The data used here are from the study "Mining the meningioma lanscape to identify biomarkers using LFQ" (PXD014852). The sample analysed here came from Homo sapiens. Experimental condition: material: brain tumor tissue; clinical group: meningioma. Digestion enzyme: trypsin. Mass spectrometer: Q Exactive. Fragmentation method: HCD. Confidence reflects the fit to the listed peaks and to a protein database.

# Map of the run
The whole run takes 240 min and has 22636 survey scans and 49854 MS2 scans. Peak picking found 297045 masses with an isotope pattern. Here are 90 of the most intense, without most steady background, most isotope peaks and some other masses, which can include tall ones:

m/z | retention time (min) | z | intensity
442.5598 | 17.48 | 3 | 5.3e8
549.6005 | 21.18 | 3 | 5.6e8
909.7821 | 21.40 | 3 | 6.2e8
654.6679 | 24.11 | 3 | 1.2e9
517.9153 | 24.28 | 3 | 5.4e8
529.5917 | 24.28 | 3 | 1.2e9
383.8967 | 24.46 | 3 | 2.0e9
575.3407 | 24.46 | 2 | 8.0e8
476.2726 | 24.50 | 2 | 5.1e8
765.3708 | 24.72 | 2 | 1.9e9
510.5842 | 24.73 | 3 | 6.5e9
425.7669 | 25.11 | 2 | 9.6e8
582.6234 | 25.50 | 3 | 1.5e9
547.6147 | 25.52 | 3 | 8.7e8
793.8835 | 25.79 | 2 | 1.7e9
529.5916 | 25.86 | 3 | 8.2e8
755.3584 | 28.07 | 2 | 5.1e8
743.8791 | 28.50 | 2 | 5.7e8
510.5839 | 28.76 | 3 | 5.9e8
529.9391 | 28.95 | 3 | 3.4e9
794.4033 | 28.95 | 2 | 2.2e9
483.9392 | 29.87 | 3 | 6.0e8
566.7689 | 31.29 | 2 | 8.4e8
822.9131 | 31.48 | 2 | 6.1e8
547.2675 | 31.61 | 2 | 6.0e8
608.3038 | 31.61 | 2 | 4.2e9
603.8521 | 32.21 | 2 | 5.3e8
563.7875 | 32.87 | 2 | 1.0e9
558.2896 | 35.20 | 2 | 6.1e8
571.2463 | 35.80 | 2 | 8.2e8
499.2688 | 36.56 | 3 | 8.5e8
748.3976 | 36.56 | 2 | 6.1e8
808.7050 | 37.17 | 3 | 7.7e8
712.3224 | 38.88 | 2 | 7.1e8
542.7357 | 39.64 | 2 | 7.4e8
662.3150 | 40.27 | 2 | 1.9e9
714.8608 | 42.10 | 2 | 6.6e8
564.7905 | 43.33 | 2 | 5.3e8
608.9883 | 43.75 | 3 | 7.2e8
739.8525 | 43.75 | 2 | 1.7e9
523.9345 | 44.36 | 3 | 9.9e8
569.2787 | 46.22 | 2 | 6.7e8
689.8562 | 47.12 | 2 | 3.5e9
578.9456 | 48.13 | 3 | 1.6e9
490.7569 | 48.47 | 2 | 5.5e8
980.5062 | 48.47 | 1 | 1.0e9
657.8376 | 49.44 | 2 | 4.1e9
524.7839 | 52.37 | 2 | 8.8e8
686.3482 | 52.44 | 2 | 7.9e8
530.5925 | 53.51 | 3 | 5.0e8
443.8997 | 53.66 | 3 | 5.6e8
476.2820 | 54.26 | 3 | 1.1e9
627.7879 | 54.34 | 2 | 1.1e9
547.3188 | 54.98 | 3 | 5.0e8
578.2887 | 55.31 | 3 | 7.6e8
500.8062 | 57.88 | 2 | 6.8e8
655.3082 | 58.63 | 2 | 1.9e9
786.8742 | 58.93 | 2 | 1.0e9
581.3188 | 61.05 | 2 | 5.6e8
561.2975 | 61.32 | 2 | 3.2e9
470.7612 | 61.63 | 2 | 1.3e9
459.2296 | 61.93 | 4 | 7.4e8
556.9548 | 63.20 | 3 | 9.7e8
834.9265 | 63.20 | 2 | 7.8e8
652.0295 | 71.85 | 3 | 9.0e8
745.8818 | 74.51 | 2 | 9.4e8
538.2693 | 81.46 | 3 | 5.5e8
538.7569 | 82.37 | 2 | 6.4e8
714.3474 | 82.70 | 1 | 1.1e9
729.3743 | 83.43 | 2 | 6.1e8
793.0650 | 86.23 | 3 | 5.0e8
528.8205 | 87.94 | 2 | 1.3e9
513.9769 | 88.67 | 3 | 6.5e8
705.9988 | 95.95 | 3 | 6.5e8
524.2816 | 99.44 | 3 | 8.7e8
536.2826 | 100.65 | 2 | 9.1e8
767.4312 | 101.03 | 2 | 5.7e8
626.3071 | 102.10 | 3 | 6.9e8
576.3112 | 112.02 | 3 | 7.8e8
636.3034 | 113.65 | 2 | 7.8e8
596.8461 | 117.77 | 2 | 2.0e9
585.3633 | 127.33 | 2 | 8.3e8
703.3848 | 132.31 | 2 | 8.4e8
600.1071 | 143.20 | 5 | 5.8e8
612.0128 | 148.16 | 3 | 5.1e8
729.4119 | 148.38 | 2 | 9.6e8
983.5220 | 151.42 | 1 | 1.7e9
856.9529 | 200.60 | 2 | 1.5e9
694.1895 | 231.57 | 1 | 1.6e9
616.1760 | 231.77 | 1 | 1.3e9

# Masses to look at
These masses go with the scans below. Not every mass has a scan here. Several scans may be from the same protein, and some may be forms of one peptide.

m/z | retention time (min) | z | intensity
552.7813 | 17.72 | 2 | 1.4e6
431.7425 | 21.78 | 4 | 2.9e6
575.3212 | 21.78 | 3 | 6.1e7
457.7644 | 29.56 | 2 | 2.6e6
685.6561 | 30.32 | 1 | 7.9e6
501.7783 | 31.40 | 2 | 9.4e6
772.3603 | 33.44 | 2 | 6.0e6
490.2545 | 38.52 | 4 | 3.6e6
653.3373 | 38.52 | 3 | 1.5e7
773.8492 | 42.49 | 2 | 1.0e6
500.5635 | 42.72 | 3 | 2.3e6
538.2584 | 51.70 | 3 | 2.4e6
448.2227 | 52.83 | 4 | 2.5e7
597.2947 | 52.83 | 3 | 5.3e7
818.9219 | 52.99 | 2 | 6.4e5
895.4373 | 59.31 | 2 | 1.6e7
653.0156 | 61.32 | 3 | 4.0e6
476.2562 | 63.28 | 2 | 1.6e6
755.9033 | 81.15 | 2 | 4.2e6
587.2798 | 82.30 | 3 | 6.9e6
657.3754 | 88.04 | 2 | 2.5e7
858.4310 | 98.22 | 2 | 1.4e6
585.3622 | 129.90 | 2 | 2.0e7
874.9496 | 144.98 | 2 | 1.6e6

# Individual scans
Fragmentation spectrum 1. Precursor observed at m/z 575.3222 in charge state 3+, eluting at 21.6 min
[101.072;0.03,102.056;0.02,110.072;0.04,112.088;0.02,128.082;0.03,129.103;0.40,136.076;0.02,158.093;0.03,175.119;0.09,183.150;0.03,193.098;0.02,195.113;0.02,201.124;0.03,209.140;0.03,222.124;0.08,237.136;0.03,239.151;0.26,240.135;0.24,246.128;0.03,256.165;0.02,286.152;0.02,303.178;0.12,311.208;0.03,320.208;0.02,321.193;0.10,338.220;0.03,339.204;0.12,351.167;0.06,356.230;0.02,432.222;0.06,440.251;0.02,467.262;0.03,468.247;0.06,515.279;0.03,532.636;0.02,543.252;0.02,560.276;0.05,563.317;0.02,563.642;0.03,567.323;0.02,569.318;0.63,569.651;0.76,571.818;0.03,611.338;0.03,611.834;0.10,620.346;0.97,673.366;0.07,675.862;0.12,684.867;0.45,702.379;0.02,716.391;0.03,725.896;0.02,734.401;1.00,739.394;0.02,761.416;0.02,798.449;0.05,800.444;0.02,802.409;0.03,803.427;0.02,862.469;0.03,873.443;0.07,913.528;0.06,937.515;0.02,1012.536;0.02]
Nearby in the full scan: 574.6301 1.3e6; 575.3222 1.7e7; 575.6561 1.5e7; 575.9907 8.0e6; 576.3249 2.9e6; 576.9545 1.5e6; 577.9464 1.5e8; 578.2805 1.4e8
Assignment: QKVEPLRAELQEGAR
Confidence: 99%
Assigned peaks: 101.072 -> a1, 102.056 -> imm. E, 112.088 -> imm. R-NH3, 158.093 -> y1-NH3, 175.119 -> y1, 239.151 -> b2-H2O, 240.135 -> b2-NH3, 286.152 -> y3-NH3, 303.178 -> y3, 338.220 -> b3-H2O, 339.204 -> b3-NH3, 356.230 -> b3, 432.222 -> y4, 467.262 -> b4-H2O, 468.247 -> b4-NH3, 515.279 -> y9^2+, 532.636 -> y14^3+, 543.252 -> y5-NH3, 560.276 -> y5, 567.323 -> int PLRAE, 569.318 -> parent-H2O^3+, 569.651 -> parent-NH3^3+, 571.818 -> y10^2+, 611.338 -> y11-H2O^2+, 611.834 -> y11-NH3^2+, 620.346 -> y11^2+, 673.366 -> y6, 675.862 -> y12-H2O^2+, 684.867 -> y12^2+, 734.401 -> y13^2+, 798.449 -> y14^2+, 802.409 -> y7, 873.443 -> y8

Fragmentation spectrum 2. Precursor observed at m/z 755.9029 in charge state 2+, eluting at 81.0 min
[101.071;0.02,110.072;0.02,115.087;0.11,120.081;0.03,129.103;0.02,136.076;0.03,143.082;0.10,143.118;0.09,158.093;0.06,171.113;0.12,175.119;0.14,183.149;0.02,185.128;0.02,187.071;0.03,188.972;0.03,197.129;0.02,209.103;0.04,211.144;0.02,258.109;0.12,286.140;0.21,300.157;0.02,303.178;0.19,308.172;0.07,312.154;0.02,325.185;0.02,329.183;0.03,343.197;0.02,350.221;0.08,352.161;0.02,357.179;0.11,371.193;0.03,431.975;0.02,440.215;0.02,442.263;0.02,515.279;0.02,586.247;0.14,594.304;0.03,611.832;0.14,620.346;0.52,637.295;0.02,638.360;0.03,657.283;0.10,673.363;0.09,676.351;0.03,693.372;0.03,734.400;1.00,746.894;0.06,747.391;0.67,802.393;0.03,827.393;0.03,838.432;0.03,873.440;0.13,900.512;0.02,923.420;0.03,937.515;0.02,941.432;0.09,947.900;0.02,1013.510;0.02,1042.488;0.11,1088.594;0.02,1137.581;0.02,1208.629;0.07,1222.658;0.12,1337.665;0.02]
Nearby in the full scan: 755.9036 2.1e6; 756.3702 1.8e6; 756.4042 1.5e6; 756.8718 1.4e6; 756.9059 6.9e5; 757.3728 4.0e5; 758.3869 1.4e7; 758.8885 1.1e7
Against scan 1, the neutral mass is about 213.15 Da lighter. The peaks in common include scan 1's y1, y3, y6, y7, y8, y9^2+ and y11^2+. Shifted by that mass: that scan's b3 to 143.082 (b1 here).
Assignment: [Carbamyl]-VEPLRAELQEGAR
Confidence: 90%
Assigned peaks: 101.071 -> imm. Q, 115.087 -> a1, 143.082 -> b1, 158.093 -> y1-NH3, 175.119 -> y1, 183.149 -> int PL-CO, 187.071 -> int EG, 211.144 -> int PL, 258.109 -> int QE, 303.178 -> y3, 371.193 -> int ELQ, 515.279 -> y9^2+, 611.832 -> y11-NH3^2+, 620.346 -> y11^2+, 638.360 -> b5, 673.363 -> y6, 676.351 -> y12-NH3^2+, 746.894 -> parent-H2O^2+, 747.391 -> parent-NH3^2+, 802.393 -> y7, 838.432 -> b7, 873.440 -> y8, 1208.629 -> b10, 1222.658 -> y11-NH3

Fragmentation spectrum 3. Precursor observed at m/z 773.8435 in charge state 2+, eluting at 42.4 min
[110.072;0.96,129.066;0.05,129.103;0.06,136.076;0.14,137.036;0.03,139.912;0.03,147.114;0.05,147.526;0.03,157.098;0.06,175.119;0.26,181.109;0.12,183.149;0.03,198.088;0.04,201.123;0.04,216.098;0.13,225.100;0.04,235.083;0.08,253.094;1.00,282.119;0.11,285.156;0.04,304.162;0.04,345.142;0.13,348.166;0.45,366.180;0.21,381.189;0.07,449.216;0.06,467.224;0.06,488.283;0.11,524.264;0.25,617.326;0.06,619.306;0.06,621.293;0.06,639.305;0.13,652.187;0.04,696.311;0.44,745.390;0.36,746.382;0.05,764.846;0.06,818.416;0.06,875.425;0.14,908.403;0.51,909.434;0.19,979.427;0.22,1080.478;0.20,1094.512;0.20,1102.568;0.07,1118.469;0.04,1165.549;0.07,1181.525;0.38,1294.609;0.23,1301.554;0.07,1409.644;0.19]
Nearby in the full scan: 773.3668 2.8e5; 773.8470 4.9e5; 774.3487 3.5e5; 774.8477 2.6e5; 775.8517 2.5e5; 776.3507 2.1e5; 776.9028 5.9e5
Assignment: HDITTAPDGDYWR
Confidence: 90%
Assigned peaks: 110.072 -> imm. H, 136.076 -> imm. Y, 175.119 -> y1, 225.100 -> a2, 235.083 -> b2-H2O, 253.094 -> b2, 348.166 -> b3-H2O, 366.180 -> b3, 449.216 -> b4-H2O, 467.224 -> b4, 524.264 -> y3, 621.293 -> b6-H2O, 639.305 -> b6, 696.311 -> y5, 764.846 -> parent-H2O^2+, 908.403 -> b9, 979.427 -> y8, 1080.478 -> y9, 1181.525 -> y10, 1294.609 -> y11, 1409.644 -> y12

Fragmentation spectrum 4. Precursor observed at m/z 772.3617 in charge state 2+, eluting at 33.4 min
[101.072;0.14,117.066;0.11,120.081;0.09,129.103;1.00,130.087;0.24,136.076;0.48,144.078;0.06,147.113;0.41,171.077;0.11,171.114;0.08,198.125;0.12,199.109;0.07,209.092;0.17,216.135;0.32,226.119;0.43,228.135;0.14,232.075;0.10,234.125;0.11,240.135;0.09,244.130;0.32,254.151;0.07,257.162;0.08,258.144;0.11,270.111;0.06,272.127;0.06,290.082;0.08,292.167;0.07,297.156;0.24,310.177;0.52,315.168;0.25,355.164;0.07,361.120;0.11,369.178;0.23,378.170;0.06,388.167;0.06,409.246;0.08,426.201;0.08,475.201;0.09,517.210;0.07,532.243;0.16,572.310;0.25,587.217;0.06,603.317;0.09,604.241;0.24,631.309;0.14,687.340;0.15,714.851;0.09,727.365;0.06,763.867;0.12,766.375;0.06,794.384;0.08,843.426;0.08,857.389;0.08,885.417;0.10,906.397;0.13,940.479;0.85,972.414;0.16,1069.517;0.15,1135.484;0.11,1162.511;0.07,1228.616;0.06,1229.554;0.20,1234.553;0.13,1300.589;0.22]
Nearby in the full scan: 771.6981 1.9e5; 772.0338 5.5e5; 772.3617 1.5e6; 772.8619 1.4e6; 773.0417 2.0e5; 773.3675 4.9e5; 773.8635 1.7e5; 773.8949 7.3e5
Assignment: DKAC[Carbamidomethyl]EPGVDYVYK
Confidence: 99%
Assigned peaks: 129.103 -> y1-H2O, 130.087 -> y1-NH3, 136.076 -> imm. Y, 147.113 -> y1, 216.135 -> a2, 226.119 -> b2-H2O, 232.075 -> int AC[Carbamidomethyl], 244.130 -> b2, 254.151 -> int PGV, 272.127 -> int GVD, 290.082 -> int C[Carbamidomethyl]E, 292.167 -> y2-H2O, 297.156 -> b3-H2O, 310.177 -> y2, 315.168 -> b3, 361.120 -> int AC[Carbamidomethyl]E, 369.178 -> int PGVD, 378.170 -> int VDY, 409.246 -> y3, 426.201 -> int YVY, 475.201 -> b4, 532.243 -> int PGVDY, 572.310 -> y4, 587.217 -> b5-NH3, 604.241 -> b5, 631.309 -> int PGVDYV, 687.340 -> y5, 714.851 -> y12^2+, 843.426 -> y7, 857.389 -> b8, 940.479 -> y8, 972.414 -> b9, 1069.517 -> y9, 1135.484 -> b10, 1229.554 -> y10, 1234.553 -> b11, 1300.589 -> y11

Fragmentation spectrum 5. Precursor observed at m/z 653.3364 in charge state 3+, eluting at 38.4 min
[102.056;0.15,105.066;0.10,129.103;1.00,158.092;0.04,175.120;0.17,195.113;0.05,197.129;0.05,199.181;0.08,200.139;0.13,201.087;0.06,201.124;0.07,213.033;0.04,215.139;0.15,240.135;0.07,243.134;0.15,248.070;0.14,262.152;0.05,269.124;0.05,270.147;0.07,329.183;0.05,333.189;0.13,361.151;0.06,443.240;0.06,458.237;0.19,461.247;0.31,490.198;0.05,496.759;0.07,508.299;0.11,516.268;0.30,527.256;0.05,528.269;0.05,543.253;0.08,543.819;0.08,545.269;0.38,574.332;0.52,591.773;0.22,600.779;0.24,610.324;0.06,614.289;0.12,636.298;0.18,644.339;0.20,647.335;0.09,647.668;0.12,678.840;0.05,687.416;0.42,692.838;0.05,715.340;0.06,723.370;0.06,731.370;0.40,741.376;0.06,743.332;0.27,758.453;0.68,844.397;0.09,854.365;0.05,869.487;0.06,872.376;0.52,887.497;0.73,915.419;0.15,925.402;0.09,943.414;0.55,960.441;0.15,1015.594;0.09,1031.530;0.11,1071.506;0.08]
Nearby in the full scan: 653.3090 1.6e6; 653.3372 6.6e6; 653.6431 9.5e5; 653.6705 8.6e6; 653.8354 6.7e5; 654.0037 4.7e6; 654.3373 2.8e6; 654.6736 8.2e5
Assignment: ERQEAEEAKEALLQASR
Confidence: 99%
Assigned peaks: 102.056 -> a1, 158.092 -> y1-NH3, 175.120 -> y1, 200.139 -> int AK, 201.087 -> int EA, 262.152 -> y2, 269.124 -> b2-NH3, 329.183 -> int EAK, 333.189 -> y3, 443.240 -> y4-H2O, 461.247 -> y4, 508.299 -> y9^2+, 527.256 -> b9-H2O^2+, 543.253 -> b4, 543.819 -> y10^2+, 574.332 -> y5, 591.773 -> b10-H2O^2+, 600.779 -> b10^2+, 610.324 -> y16^3+, 614.289 -> b5, 636.298 -> b11^2+, 647.335 -> parent-H2O^3+, 647.668 -> parent-NH3^3+, 687.416 -> y6, 692.838 -> b12^2+, 715.340 -> a6, 743.332 -> b6, 758.453 -> y7, 854.365 -> b7-H2O, 869.487 -> y8-H2O, 872.376 -> b7, 887.497 -> y8, 915.419 -> a8, 925.402 -> b8-H2O, 943.414 -> b8, 1015.594 -> y9, 1071.506 -> b9

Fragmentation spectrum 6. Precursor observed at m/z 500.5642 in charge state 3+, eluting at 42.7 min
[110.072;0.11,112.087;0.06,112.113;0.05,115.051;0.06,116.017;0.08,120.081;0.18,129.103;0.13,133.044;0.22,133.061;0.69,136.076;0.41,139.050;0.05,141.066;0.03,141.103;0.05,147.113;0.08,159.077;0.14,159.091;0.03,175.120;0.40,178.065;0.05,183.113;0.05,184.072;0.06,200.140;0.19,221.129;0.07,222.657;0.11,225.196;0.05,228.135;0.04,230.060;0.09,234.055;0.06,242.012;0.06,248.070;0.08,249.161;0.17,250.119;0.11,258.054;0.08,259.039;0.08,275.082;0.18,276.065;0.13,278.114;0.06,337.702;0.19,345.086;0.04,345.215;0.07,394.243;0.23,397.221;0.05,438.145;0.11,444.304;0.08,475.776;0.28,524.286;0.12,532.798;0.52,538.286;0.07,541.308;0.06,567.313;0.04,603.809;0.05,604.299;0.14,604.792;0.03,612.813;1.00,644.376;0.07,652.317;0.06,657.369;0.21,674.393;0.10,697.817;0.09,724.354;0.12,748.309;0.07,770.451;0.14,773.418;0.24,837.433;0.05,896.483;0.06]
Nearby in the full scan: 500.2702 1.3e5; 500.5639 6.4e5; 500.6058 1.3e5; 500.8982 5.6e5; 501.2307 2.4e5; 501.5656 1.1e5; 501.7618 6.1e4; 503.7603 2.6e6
Assignment: DC[Carbamidomethyl]C[Carbamidomethyl]NYITELRR
Confidence: 99%
Assigned peaks: 112.087 -> imm. R-NH3, 133.044 -> imm. C(cam), 136.076 -> imm. Y, 175.120 -> y1, 222.657 -> y3^2+, 248.070 -> a2, 250.119 -> int NY-CO, 258.054 -> b2-H2O, 275.082 -> int C[Carbamidomethyl]N, 276.065 -> b2, 278.114 -> int NY, 337.702 -> y5^2+, 394.243 -> y6^2+, 438.145 -> int C[Carbamidomethyl]NY, 444.304 -> y3, 475.776 -> y7^2+, 524.286 -> y8-NH3^2+, 532.798 -> y8^2+, 603.809 -> y9-H2O^2+, 604.299 -> y9-NH3^2+, 612.813 -> y9^2+, 657.369 -> y5-NH3, 674.393 -> y5, 770.451 -> y6-NH3

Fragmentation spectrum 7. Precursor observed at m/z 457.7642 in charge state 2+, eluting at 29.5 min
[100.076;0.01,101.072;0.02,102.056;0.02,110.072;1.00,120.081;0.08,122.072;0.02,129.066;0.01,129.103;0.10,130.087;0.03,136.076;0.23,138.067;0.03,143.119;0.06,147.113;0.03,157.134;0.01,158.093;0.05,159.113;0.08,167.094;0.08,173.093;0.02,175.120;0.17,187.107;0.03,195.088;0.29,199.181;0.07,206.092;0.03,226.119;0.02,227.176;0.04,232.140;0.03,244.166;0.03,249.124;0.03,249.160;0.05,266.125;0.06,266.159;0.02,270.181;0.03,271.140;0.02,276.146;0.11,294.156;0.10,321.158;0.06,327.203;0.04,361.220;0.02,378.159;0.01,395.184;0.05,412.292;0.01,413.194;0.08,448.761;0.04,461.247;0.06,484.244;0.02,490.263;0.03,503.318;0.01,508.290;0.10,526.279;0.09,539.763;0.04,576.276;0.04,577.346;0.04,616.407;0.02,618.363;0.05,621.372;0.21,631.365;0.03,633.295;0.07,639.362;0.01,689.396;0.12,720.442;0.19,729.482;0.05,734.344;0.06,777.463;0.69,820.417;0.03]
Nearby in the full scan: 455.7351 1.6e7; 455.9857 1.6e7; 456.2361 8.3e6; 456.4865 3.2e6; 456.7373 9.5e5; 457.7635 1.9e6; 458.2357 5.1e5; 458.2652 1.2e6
Assignment: HGVLGLYR
Confidence: 99%
Assigned peaks: 110.072 -> imm. H, 136.076 -> imm. Y, 158.093 -> y1-NH3, 167.094 -> a2, 175.120 -> y1, 195.088 -> b2, 266.159 -> a3, 270.181 -> int GVL, 276.146 -> b3-H2O, 294.156 -> b3, 321.158 -> y2-NH3, 327.203 -> int GVLG, 448.761 -> parent-H2O^2+, 508.290 -> y4, 577.346 -> b6, 621.372 -> y5, 720.442 -> y6, 777.463 -> y7

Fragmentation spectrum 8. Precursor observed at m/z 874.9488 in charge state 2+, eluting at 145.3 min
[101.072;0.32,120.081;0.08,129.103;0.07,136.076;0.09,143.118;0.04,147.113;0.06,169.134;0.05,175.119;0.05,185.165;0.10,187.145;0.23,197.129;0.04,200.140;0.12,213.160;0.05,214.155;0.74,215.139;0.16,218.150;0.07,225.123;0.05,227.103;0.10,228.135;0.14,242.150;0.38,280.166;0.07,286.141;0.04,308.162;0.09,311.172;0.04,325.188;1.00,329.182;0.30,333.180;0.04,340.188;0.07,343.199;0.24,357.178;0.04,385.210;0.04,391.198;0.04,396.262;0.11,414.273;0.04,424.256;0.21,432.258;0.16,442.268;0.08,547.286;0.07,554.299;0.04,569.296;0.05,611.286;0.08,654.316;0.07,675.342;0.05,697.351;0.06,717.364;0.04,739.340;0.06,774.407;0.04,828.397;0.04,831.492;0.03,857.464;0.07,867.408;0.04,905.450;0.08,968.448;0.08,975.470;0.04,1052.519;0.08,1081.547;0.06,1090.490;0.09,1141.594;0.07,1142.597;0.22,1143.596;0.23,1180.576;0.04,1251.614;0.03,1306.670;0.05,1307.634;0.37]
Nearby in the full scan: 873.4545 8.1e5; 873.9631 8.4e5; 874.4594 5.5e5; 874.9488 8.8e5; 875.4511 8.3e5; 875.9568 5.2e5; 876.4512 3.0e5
Assignment: [Carbamidomethyl]-ALTVPELTQQMFDAK
Confidence: 70%
Assigned peaks: 101.072 -> a1, 120.081 -> imm. F, 129.103 -> y1-H2O, 147.113 -> y1, 169.134 -> int VP-CO, 187.145 -> int LT-CO, 197.129 -> int VP, 200.140 -> y2-H2O, 214.155 -> a2, 215.139 -> int LT, 218.150 -> y2, 227.103 -> int PE, 242.150 -> b2, 325.188 -> b3-H2O, 333.180 -> y3, 340.188 -> int PEL, 343.199 -> b3, 414.273 -> a4, 424.256 -> b4-H2O, 442.268 -> b4, 569.296 -> int PELTQ, 611.286 -> y5, 654.316 -> y11^2+, 697.351 -> int PELTQQ, 739.340 -> y6, 867.408 -> y7, 968.448 -> y8, 1081.547 -> y9, 1307.634 -> y11

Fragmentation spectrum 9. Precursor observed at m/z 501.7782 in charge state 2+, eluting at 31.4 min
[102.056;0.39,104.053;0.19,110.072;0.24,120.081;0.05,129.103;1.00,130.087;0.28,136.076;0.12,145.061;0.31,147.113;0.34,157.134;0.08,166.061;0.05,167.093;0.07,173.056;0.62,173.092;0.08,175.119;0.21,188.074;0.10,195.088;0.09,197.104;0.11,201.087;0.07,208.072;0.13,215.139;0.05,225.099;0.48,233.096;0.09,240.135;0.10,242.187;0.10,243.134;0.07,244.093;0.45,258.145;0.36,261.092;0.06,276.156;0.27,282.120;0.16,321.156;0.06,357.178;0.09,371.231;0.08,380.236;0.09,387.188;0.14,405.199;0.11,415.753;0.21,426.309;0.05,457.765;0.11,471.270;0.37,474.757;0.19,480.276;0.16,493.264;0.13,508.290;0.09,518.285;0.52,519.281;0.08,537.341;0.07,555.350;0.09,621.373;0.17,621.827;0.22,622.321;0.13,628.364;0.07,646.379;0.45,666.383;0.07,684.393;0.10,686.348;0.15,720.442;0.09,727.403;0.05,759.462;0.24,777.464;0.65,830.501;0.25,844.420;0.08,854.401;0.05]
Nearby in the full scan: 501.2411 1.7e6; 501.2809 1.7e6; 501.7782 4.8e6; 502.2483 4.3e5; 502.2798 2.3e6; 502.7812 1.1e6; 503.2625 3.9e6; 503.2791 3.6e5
Assignment: [Carbamyl]-EALKLEEK
Confidence: 90%
Assigned peaks: 102.056 -> imm. E, 129.103 -> y1-H2O, 130.087 -> y1-NH3, 145.061 -> a1, 147.113 -> y1, 173.056 -> b1, 215.139 -> int LE-CO, 242.187 -> int LK, 243.134 -> int LE, 244.093 -> b2, 258.145 -> y2-H2O, 276.156 -> y2, 357.178 -> b3, 371.231 -> y6-H2O^2+, 380.236 -> y6^2+, 387.188 -> y3-H2O, 405.199 -> y3, 415.753 -> y7^2+, 426.309 -> int ALKL, 493.264 -> parent-NH3^2+, 518.285 -> y4, 628.364 -> y5-H2O, 646.379 -> y5, 727.403 -> b6, 759.462 -> y6, 830.501 -> y7

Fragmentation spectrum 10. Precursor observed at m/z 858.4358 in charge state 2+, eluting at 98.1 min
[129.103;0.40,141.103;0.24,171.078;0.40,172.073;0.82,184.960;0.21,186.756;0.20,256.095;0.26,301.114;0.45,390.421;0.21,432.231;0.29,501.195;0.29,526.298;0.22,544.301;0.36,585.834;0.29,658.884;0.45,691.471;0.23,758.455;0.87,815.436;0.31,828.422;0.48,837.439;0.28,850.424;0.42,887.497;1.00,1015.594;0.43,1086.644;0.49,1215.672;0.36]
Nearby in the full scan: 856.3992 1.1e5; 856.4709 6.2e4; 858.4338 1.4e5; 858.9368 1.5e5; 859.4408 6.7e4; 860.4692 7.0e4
Relative to scan 5, this peptide measures about 242.13 Da lighter. Shared peaks include that scan's y7, y8 and y9. Moved by the same mass: that scan's b4 to 301.114 (b2 here), b6 to 501.195 (b4 here).
Assignment: [Carbamyl]-QEAEEAKEALLQASR
Confidence: 90%
Assigned peaks: 172.073 -> b1, 301.114 -> b2, 501.195 -> b4, 758.455 -> y7, 887.497 -> y8, 1015.594 -> y9, 1215.672 -> y11

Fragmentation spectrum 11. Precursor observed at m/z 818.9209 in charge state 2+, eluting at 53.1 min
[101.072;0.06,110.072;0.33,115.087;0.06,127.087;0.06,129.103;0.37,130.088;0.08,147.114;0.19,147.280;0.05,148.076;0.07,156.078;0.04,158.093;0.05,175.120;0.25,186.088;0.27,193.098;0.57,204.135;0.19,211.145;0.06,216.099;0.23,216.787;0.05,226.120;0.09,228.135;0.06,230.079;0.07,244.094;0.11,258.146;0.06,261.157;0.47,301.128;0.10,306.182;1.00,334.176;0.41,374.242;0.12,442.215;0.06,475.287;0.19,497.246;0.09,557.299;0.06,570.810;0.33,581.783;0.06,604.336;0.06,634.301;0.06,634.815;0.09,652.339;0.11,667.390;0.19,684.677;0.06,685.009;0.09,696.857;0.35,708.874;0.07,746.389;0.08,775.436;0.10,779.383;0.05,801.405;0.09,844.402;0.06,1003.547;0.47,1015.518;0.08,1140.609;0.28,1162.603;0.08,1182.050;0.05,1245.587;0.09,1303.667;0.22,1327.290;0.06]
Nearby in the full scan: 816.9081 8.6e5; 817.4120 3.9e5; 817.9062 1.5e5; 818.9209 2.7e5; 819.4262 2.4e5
Assignment: [Carbamidomethyl]-YLYHGQTLETLGGK
Confidence: 85%
Assigned peaks: 101.072 -> imm. Q, 110.072 -> imm. H, 129.103 -> y1-H2O, 130.088 -> y1-NH3, 147.114 -> y1, 158.093 -> int GQ-CO, 186.088 -> int GQ, 193.098 -> a1, 204.135 -> y2, 228.135 -> int LGG, 261.157 -> y3, 301.128 -> int YH, 306.182 -> a2, 334.176 -> b2, 374.242 -> y4, 475.287 -> y5, 497.246 -> b3, 570.810 -> y11^2+, 581.783 -> b9^2+, 604.336 -> y6, 634.301 -> b4, 652.339 -> y12^2+, 708.874 -> y13^2+, 1003.547 -> y10, 1015.518 -> b8-H2O, 1140.609 -> y11, 1245.587 -> b10-H2O, 1303.667 -> y12

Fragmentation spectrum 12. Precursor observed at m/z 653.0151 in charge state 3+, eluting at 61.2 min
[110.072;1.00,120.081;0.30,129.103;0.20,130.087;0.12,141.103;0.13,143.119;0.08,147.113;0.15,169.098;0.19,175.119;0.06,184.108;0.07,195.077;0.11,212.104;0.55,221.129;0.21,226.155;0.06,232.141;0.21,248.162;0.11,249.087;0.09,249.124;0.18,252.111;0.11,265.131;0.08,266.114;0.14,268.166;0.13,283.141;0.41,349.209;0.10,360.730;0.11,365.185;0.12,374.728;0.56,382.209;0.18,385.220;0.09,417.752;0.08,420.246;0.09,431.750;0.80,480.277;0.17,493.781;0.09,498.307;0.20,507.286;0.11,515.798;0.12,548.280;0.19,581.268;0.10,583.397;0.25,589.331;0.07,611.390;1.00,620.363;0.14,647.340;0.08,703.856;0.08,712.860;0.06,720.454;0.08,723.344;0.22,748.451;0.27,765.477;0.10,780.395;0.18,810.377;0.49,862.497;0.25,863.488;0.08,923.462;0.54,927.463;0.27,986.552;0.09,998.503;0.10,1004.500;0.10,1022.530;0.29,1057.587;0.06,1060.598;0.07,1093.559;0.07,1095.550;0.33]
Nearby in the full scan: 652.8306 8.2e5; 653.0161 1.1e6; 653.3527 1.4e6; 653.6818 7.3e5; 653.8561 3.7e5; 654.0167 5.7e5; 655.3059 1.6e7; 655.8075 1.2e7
Assignment: RVELLHNPAFC[Carbamidomethyl]SLATTK
Confidence: 99%
Assigned peaks: 110.072 -> imm. H, 120.081 -> imm. F, 129.103 -> y1-H2O, 130.087 -> y1-NH3, 141.103 -> int PA-CO, 147.113 -> y1, 169.098 -> int PA, 184.108 -> b3-H2O^2+, 212.104 -> int NP, 248.162 -> y2, 252.111 -> int HN, 283.141 -> int NPA, 349.209 -> y3, 374.728 -> b6^2+, 385.220 -> b3, 420.246 -> y4, 431.750 -> b7^2+, 480.277 -> b8^2+, 498.307 -> b4, 507.286 -> b9-NH3^2+, 515.798 -> b9^2+, 548.280 -> y10^2+, 583.397 -> a5, 589.331 -> b10^2+, 611.390 -> b5, 620.363 -> y6, 647.340 -> parent-NH3^3+, 703.856 -> b12-H2O^2+, 712.860 -> b12^2+, 720.454 -> a6, 748.451 -> b6, 780.395 -> y7, 862.497 -> b7, 927.463 -> y8, 998.503 -> y9, 1095.550 -> y10

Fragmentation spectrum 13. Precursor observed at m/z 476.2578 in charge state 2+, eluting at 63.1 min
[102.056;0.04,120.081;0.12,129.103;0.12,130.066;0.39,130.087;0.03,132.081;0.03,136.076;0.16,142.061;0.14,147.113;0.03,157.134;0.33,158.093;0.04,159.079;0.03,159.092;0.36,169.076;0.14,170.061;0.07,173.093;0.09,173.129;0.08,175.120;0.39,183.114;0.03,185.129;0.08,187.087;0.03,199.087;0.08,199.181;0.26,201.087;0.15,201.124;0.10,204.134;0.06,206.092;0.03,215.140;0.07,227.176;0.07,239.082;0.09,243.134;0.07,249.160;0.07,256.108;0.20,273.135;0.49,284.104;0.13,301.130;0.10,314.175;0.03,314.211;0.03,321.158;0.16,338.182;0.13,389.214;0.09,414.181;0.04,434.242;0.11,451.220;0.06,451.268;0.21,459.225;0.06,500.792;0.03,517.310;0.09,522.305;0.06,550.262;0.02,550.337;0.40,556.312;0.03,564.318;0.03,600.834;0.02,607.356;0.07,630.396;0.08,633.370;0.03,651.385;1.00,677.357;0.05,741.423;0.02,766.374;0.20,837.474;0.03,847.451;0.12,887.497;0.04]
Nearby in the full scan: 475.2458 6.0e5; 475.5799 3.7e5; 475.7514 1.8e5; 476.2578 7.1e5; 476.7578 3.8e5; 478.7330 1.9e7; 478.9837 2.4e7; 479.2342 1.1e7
Assignment: NWTVLYR
Confidence: 99%
Assigned peaks: 136.076 -> imm. Y, 158.093 -> y1-NH3, 159.092 -> imm. W, 173.129 -> int TV-CO, 175.120 -> y1, 183.114 -> int TV-H2O, 201.124 -> int TV, 273.135 -> a2, 284.104 -> b2-NH3, 301.130 -> b2, 314.211 -> int TVL, 321.158 -> y2-NH3, 338.182 -> y2, 434.242 -> y3-NH3, 451.268 -> y3, 550.337 -> y4, 633.370 -> y5-H2O, 651.385 -> y5

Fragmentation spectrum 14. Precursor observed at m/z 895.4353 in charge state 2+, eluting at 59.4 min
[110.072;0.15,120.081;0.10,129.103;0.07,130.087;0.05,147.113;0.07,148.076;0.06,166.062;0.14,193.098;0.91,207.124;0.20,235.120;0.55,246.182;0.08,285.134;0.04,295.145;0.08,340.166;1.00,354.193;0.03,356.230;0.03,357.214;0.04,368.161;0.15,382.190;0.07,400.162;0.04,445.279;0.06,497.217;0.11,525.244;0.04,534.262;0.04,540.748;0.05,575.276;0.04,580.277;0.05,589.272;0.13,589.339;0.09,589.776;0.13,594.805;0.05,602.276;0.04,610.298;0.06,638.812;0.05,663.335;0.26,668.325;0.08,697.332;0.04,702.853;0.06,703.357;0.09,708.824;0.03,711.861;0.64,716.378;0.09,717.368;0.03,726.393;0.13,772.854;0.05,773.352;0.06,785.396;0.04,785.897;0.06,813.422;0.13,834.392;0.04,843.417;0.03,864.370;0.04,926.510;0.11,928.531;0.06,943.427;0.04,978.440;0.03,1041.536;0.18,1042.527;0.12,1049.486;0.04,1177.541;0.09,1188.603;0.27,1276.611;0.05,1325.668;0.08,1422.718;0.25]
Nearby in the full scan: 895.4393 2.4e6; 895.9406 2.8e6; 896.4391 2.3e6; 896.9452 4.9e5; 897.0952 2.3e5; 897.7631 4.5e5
Assignment: RDGGQLVSIESEDEQK
Confidence: 90%
Assigned peaks: 129.103 -> y1-H2O, 130.087 -> y1-NH3, 147.113 -> y1, 368.161 -> b4-H2O, 497.217 -> b5-NH3, 610.298 -> b6-NH3, 638.812 -> y11^2+, 702.853 -> y12^2+, 703.357 -> y12^2+ isotope, 726.393 -> b7, 813.422 -> b8, 864.370 -> y7, 926.510 -> b9, 1276.611 -> y11

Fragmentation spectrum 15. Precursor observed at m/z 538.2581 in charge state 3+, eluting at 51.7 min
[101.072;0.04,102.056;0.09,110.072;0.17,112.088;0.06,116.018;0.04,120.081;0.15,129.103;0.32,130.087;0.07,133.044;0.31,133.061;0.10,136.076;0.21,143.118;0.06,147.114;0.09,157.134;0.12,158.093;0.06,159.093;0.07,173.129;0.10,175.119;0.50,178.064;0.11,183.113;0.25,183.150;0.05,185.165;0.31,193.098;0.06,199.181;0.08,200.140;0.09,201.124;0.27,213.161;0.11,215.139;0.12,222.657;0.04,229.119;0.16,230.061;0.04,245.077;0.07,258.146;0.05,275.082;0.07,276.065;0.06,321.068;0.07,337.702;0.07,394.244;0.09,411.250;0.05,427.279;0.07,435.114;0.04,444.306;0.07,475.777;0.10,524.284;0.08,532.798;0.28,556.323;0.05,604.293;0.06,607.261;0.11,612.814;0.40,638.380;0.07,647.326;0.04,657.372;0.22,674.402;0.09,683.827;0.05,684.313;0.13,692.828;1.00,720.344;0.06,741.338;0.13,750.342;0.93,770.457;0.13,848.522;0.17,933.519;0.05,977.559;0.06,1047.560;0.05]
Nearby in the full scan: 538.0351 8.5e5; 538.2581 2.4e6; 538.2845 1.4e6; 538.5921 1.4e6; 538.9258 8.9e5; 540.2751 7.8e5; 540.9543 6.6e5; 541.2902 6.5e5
Relative to scan 6, the neutral mass is about 113.08 Da heavier. Recurring here: that scan's y3, y3^2+, y5, y5^2+, y6^2+, y7^2+, y8^2+ and y9^2+.
Assignment: LDC[Carbamidomethyl]C[Carbamidomethyl]NYITELRR
Confidence: 99%
Assigned peaks: 102.056 -> imm. E, 112.088 -> imm. R-NH3, 133.044 -> imm. C(cam), 136.076 -> imm. Y, 158.093 -> y1-NH3, 175.119 -> y1, 201.124 -> a2, 215.139 -> int IT, 222.657 -> y3^2+, 229.119 -> b2, 275.082 -> int C[Carbamidomethyl]N, 276.065 -> int DC[Carbamidomethyl], 321.068 -> int C[Carbamidomethyl]C[Carbamidomethyl], 337.702 -> y5^2+, 394.244 -> y6^2+, 427.279 -> y3-NH3, 435.114 -> int C[Carbamidomethyl]C[Carbamidomethyl]N, 444.306 -> y3, 475.777 -> y7^2+, 524.284 -> y8-NH3^2+, 532.798 -> y8^2+, 556.323 -> y4-NH3, 612.814 -> y9^2+, 657.372 -> y5-NH3, 674.402 -> y5, 683.827 -> y10-H2O^2+, 684.313 -> y10-NH3^2+, 692.828 -> y10^2+, 741.338 -> y11-H2O^2+, 750.342 -> y11^2+, 770.457 -> y6-NH3, 933.519 -> y7-NH3, 1047.560 -> y8-NH3

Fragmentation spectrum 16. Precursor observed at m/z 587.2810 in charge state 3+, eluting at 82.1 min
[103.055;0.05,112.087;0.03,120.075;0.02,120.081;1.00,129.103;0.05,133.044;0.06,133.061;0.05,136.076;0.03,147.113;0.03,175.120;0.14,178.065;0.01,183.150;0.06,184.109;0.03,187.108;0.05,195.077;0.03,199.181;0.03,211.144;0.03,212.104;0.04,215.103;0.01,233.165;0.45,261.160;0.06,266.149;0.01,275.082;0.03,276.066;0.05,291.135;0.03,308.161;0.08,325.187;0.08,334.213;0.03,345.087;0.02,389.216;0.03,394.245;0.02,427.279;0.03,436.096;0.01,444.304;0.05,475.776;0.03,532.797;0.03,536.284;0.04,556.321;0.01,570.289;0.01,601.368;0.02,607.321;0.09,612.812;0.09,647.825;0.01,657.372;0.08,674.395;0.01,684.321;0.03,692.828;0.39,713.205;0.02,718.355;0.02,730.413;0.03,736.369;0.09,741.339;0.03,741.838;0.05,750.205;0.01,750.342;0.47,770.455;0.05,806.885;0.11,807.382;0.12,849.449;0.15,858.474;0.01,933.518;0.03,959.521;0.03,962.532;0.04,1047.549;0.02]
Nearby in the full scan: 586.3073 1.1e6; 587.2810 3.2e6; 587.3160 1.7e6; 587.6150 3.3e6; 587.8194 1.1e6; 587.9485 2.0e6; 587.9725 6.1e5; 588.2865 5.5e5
Relative to scan 15, the neutral mass is about 147.07 Da heavier. The peaks in common include scan 15's y3, y5, y6^2+, y7^2+, y8^2+, y9^2+, y10^2+ and y11^2+.
Assignment: FLDC[Carbamidomethyl]C[Carbamidomethyl]NYITELRR
Confidence: 99%
Assigned peaks: 112.087 -> imm. R-NH3, 120.081 -> imm. F, 133.044 -> imm. C(cam), 136.076 -> imm. Y, 175.120 -> y1, 233.165 -> a2, 261.160 -> b2, 275.082 -> int C[Carbamidomethyl]N, 276.066 -> int DC[Carbamidomethyl], 394.245 -> y6^2+, 427.279 -> y3-NH3, 436.096 -> int DC[Carbamidomethyl]C[Carbamidomethyl], 444.304 -> y3, 475.776 -> y7^2+, 532.797 -> y8^2+, 556.321 -> y4-NH3, 612.812 -> y9^2+, 657.372 -> y5-NH3, 674.395 -> y5, 684.321 -> y10-NH3^2+, 692.828 -> y10^2+, 741.339 -> y11-H2O^2+, 741.838 -> y11-H2O^2+ isotope, 750.342 -> y11^2+, 770.455 -> y6-NH3, 806.885 -> y12^2+, 807.382 -> y12^2+ isotope, 933.518 -> y7-NH3

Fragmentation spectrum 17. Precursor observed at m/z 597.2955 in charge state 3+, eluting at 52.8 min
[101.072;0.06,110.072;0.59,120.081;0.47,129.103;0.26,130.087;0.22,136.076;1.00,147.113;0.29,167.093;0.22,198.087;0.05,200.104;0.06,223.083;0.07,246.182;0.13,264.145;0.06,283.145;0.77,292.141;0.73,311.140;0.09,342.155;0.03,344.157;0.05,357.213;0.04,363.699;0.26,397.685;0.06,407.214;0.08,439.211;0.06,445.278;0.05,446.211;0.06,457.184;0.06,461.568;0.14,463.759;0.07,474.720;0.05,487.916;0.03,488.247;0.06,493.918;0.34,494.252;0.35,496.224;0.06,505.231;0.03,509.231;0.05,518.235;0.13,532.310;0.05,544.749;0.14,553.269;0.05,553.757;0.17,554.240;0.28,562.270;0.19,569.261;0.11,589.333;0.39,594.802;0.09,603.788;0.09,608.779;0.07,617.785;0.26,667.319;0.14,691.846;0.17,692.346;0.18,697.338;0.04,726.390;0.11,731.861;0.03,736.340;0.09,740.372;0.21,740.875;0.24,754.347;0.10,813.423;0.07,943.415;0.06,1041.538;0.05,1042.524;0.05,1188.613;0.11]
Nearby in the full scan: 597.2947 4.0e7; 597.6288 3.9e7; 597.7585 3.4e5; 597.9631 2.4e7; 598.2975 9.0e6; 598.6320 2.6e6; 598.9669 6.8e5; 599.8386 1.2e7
The same neutral mass as scan 14, at another charge, but 7 min earlier. Recurring here: scan 14's b7, b8 and y1.
Assignment: RDGGQLVSIESEDEQK
Confidence: 85%
Assigned peaks: 101.072 -> imm. Q, 129.103 -> y1-H2O, 130.087 -> y1-NH3, 147.113 -> y1, 363.699 -> b7^2+, 407.214 -> b8^2+, 463.759 -> b9^2+, 496.224 -> b5-H2O, 726.390 -> b7, 813.423 -> b8

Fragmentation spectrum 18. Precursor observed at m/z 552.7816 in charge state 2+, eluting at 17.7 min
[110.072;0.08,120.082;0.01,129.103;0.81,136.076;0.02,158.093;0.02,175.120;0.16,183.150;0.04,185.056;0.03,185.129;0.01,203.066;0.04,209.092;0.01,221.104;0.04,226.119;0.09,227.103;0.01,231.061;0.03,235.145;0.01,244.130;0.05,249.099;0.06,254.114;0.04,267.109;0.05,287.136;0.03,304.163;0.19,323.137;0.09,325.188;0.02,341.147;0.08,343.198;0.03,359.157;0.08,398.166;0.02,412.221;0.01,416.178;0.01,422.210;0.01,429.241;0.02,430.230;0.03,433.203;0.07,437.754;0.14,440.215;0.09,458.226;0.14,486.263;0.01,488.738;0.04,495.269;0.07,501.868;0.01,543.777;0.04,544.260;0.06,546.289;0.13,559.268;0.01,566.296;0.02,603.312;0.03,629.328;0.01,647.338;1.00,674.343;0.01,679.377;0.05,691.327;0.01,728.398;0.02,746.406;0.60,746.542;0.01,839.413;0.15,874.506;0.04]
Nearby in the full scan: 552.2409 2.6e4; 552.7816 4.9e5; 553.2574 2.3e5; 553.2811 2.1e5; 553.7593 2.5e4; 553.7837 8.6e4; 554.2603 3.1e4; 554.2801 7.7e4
Assignment: DDKVTLEER
Confidence: 99%
Assigned peaks: 158.093 -> y1-NH3, 175.120 -> y1, 203.066 -> a2, 221.104 -> b4-NH3^2+, 231.061 -> b2, 244.130 -> int DK, 287.136 -> y2-NH3, 304.163 -> y2, 341.147 -> b3-H2O, 343.198 -> int DKV, 359.157 -> b3, 416.178 -> y3-NH3, 429.241 -> y7-NH3^2+, 430.230 -> a4, 433.203 -> y3, 437.754 -> y7^2+, 440.215 -> b4-H2O, 458.226 -> b4, 486.263 -> y8-H2O^2+, 495.269 -> y8^2+, 543.777 -> parent-H2O^2+, 546.289 -> y4, 629.328 -> y5-H2O, 647.338 -> y5, 728.398 -> y6-H2O, 746.406 -> y6, 874.506 -> y7

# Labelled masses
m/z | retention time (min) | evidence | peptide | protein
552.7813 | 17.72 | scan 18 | DDKVTLEER | C3
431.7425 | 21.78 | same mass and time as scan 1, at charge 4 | QKVEPLRAELQEGAR | APOA1
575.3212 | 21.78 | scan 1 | QKVEPLRAELQEGAR | APOA1
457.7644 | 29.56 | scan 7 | HGVLGLYR | SLC25A1
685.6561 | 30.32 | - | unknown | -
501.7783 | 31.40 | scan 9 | [Carbamyl]-EALKLEEK | C3
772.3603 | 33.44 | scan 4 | DKAC[Carbamidomethyl]EPGVDYVYK | C3
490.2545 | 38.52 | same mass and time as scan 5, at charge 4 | ERQEAEEAKEALLQASR | MSN
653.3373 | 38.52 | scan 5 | ERQEAEEAKEALLQASR | MSN
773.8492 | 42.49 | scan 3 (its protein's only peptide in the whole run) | HDITTAPDGDYWR | CPZ (rests on one peptide)
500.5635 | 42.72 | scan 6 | DC[Carbamidomethyl]C[Carbamidomethyl]NYITELRR | C3
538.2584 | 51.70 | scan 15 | LDC[Carbamidomethyl]C[Carbamidomethyl]NYITELRR | C3
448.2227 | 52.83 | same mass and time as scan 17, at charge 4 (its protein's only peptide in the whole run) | RDGGQLVSIESEDEQK | LAYN (rests on one peptide)
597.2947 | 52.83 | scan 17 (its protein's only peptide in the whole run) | RDGGQLVSIESEDEQK | LAYN (rests on one peptide)
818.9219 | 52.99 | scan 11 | [Carbamidomethyl]-YLYHGQTLETLGGK | TGFBI
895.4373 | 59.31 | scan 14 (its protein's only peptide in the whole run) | RDGGQLVSIESEDEQK | LAYN (rests on one peptide)
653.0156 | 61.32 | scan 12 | RVELLHNPAFC[Carbamidomethyl]SLATTK | C3
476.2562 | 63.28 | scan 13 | NWTVLYR | RPL24
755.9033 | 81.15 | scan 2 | [Carbamyl]-VEPLRAELQEGAR | APOA1
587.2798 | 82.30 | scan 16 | FLDC[Carbamidomethyl]C[Carbamidomethyl]NYITELRR | C3
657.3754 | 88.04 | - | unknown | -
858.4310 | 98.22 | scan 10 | [Carbamyl]-QEAEEAKEALLQASR | MSN
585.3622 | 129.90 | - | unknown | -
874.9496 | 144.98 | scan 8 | [Carbamidomethyl]-ALTVPELTQQMFDAK (uncertain) | TUBB4B (or a close relative), if the peptide is right

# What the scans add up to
- Scans 1 and 2: 2 peptides of Apolipoprotein A-I (APOA1, P02647). These scans cover residues 141-155 of its 267 residues.
- Scans 4, 6, 9, 12, 15, 16 and 18: 7 peptides of Complement C3 (C3, P01024). These scans cover residues 724-736, 863-879, 1524-1532, 1534-1546 and 1592-1599 of its 1663 residues.
- Scans 5 and 10: 2 peptides of Moesin (MSN, P26038). These scans cover residues 392-408 of its 577 residues.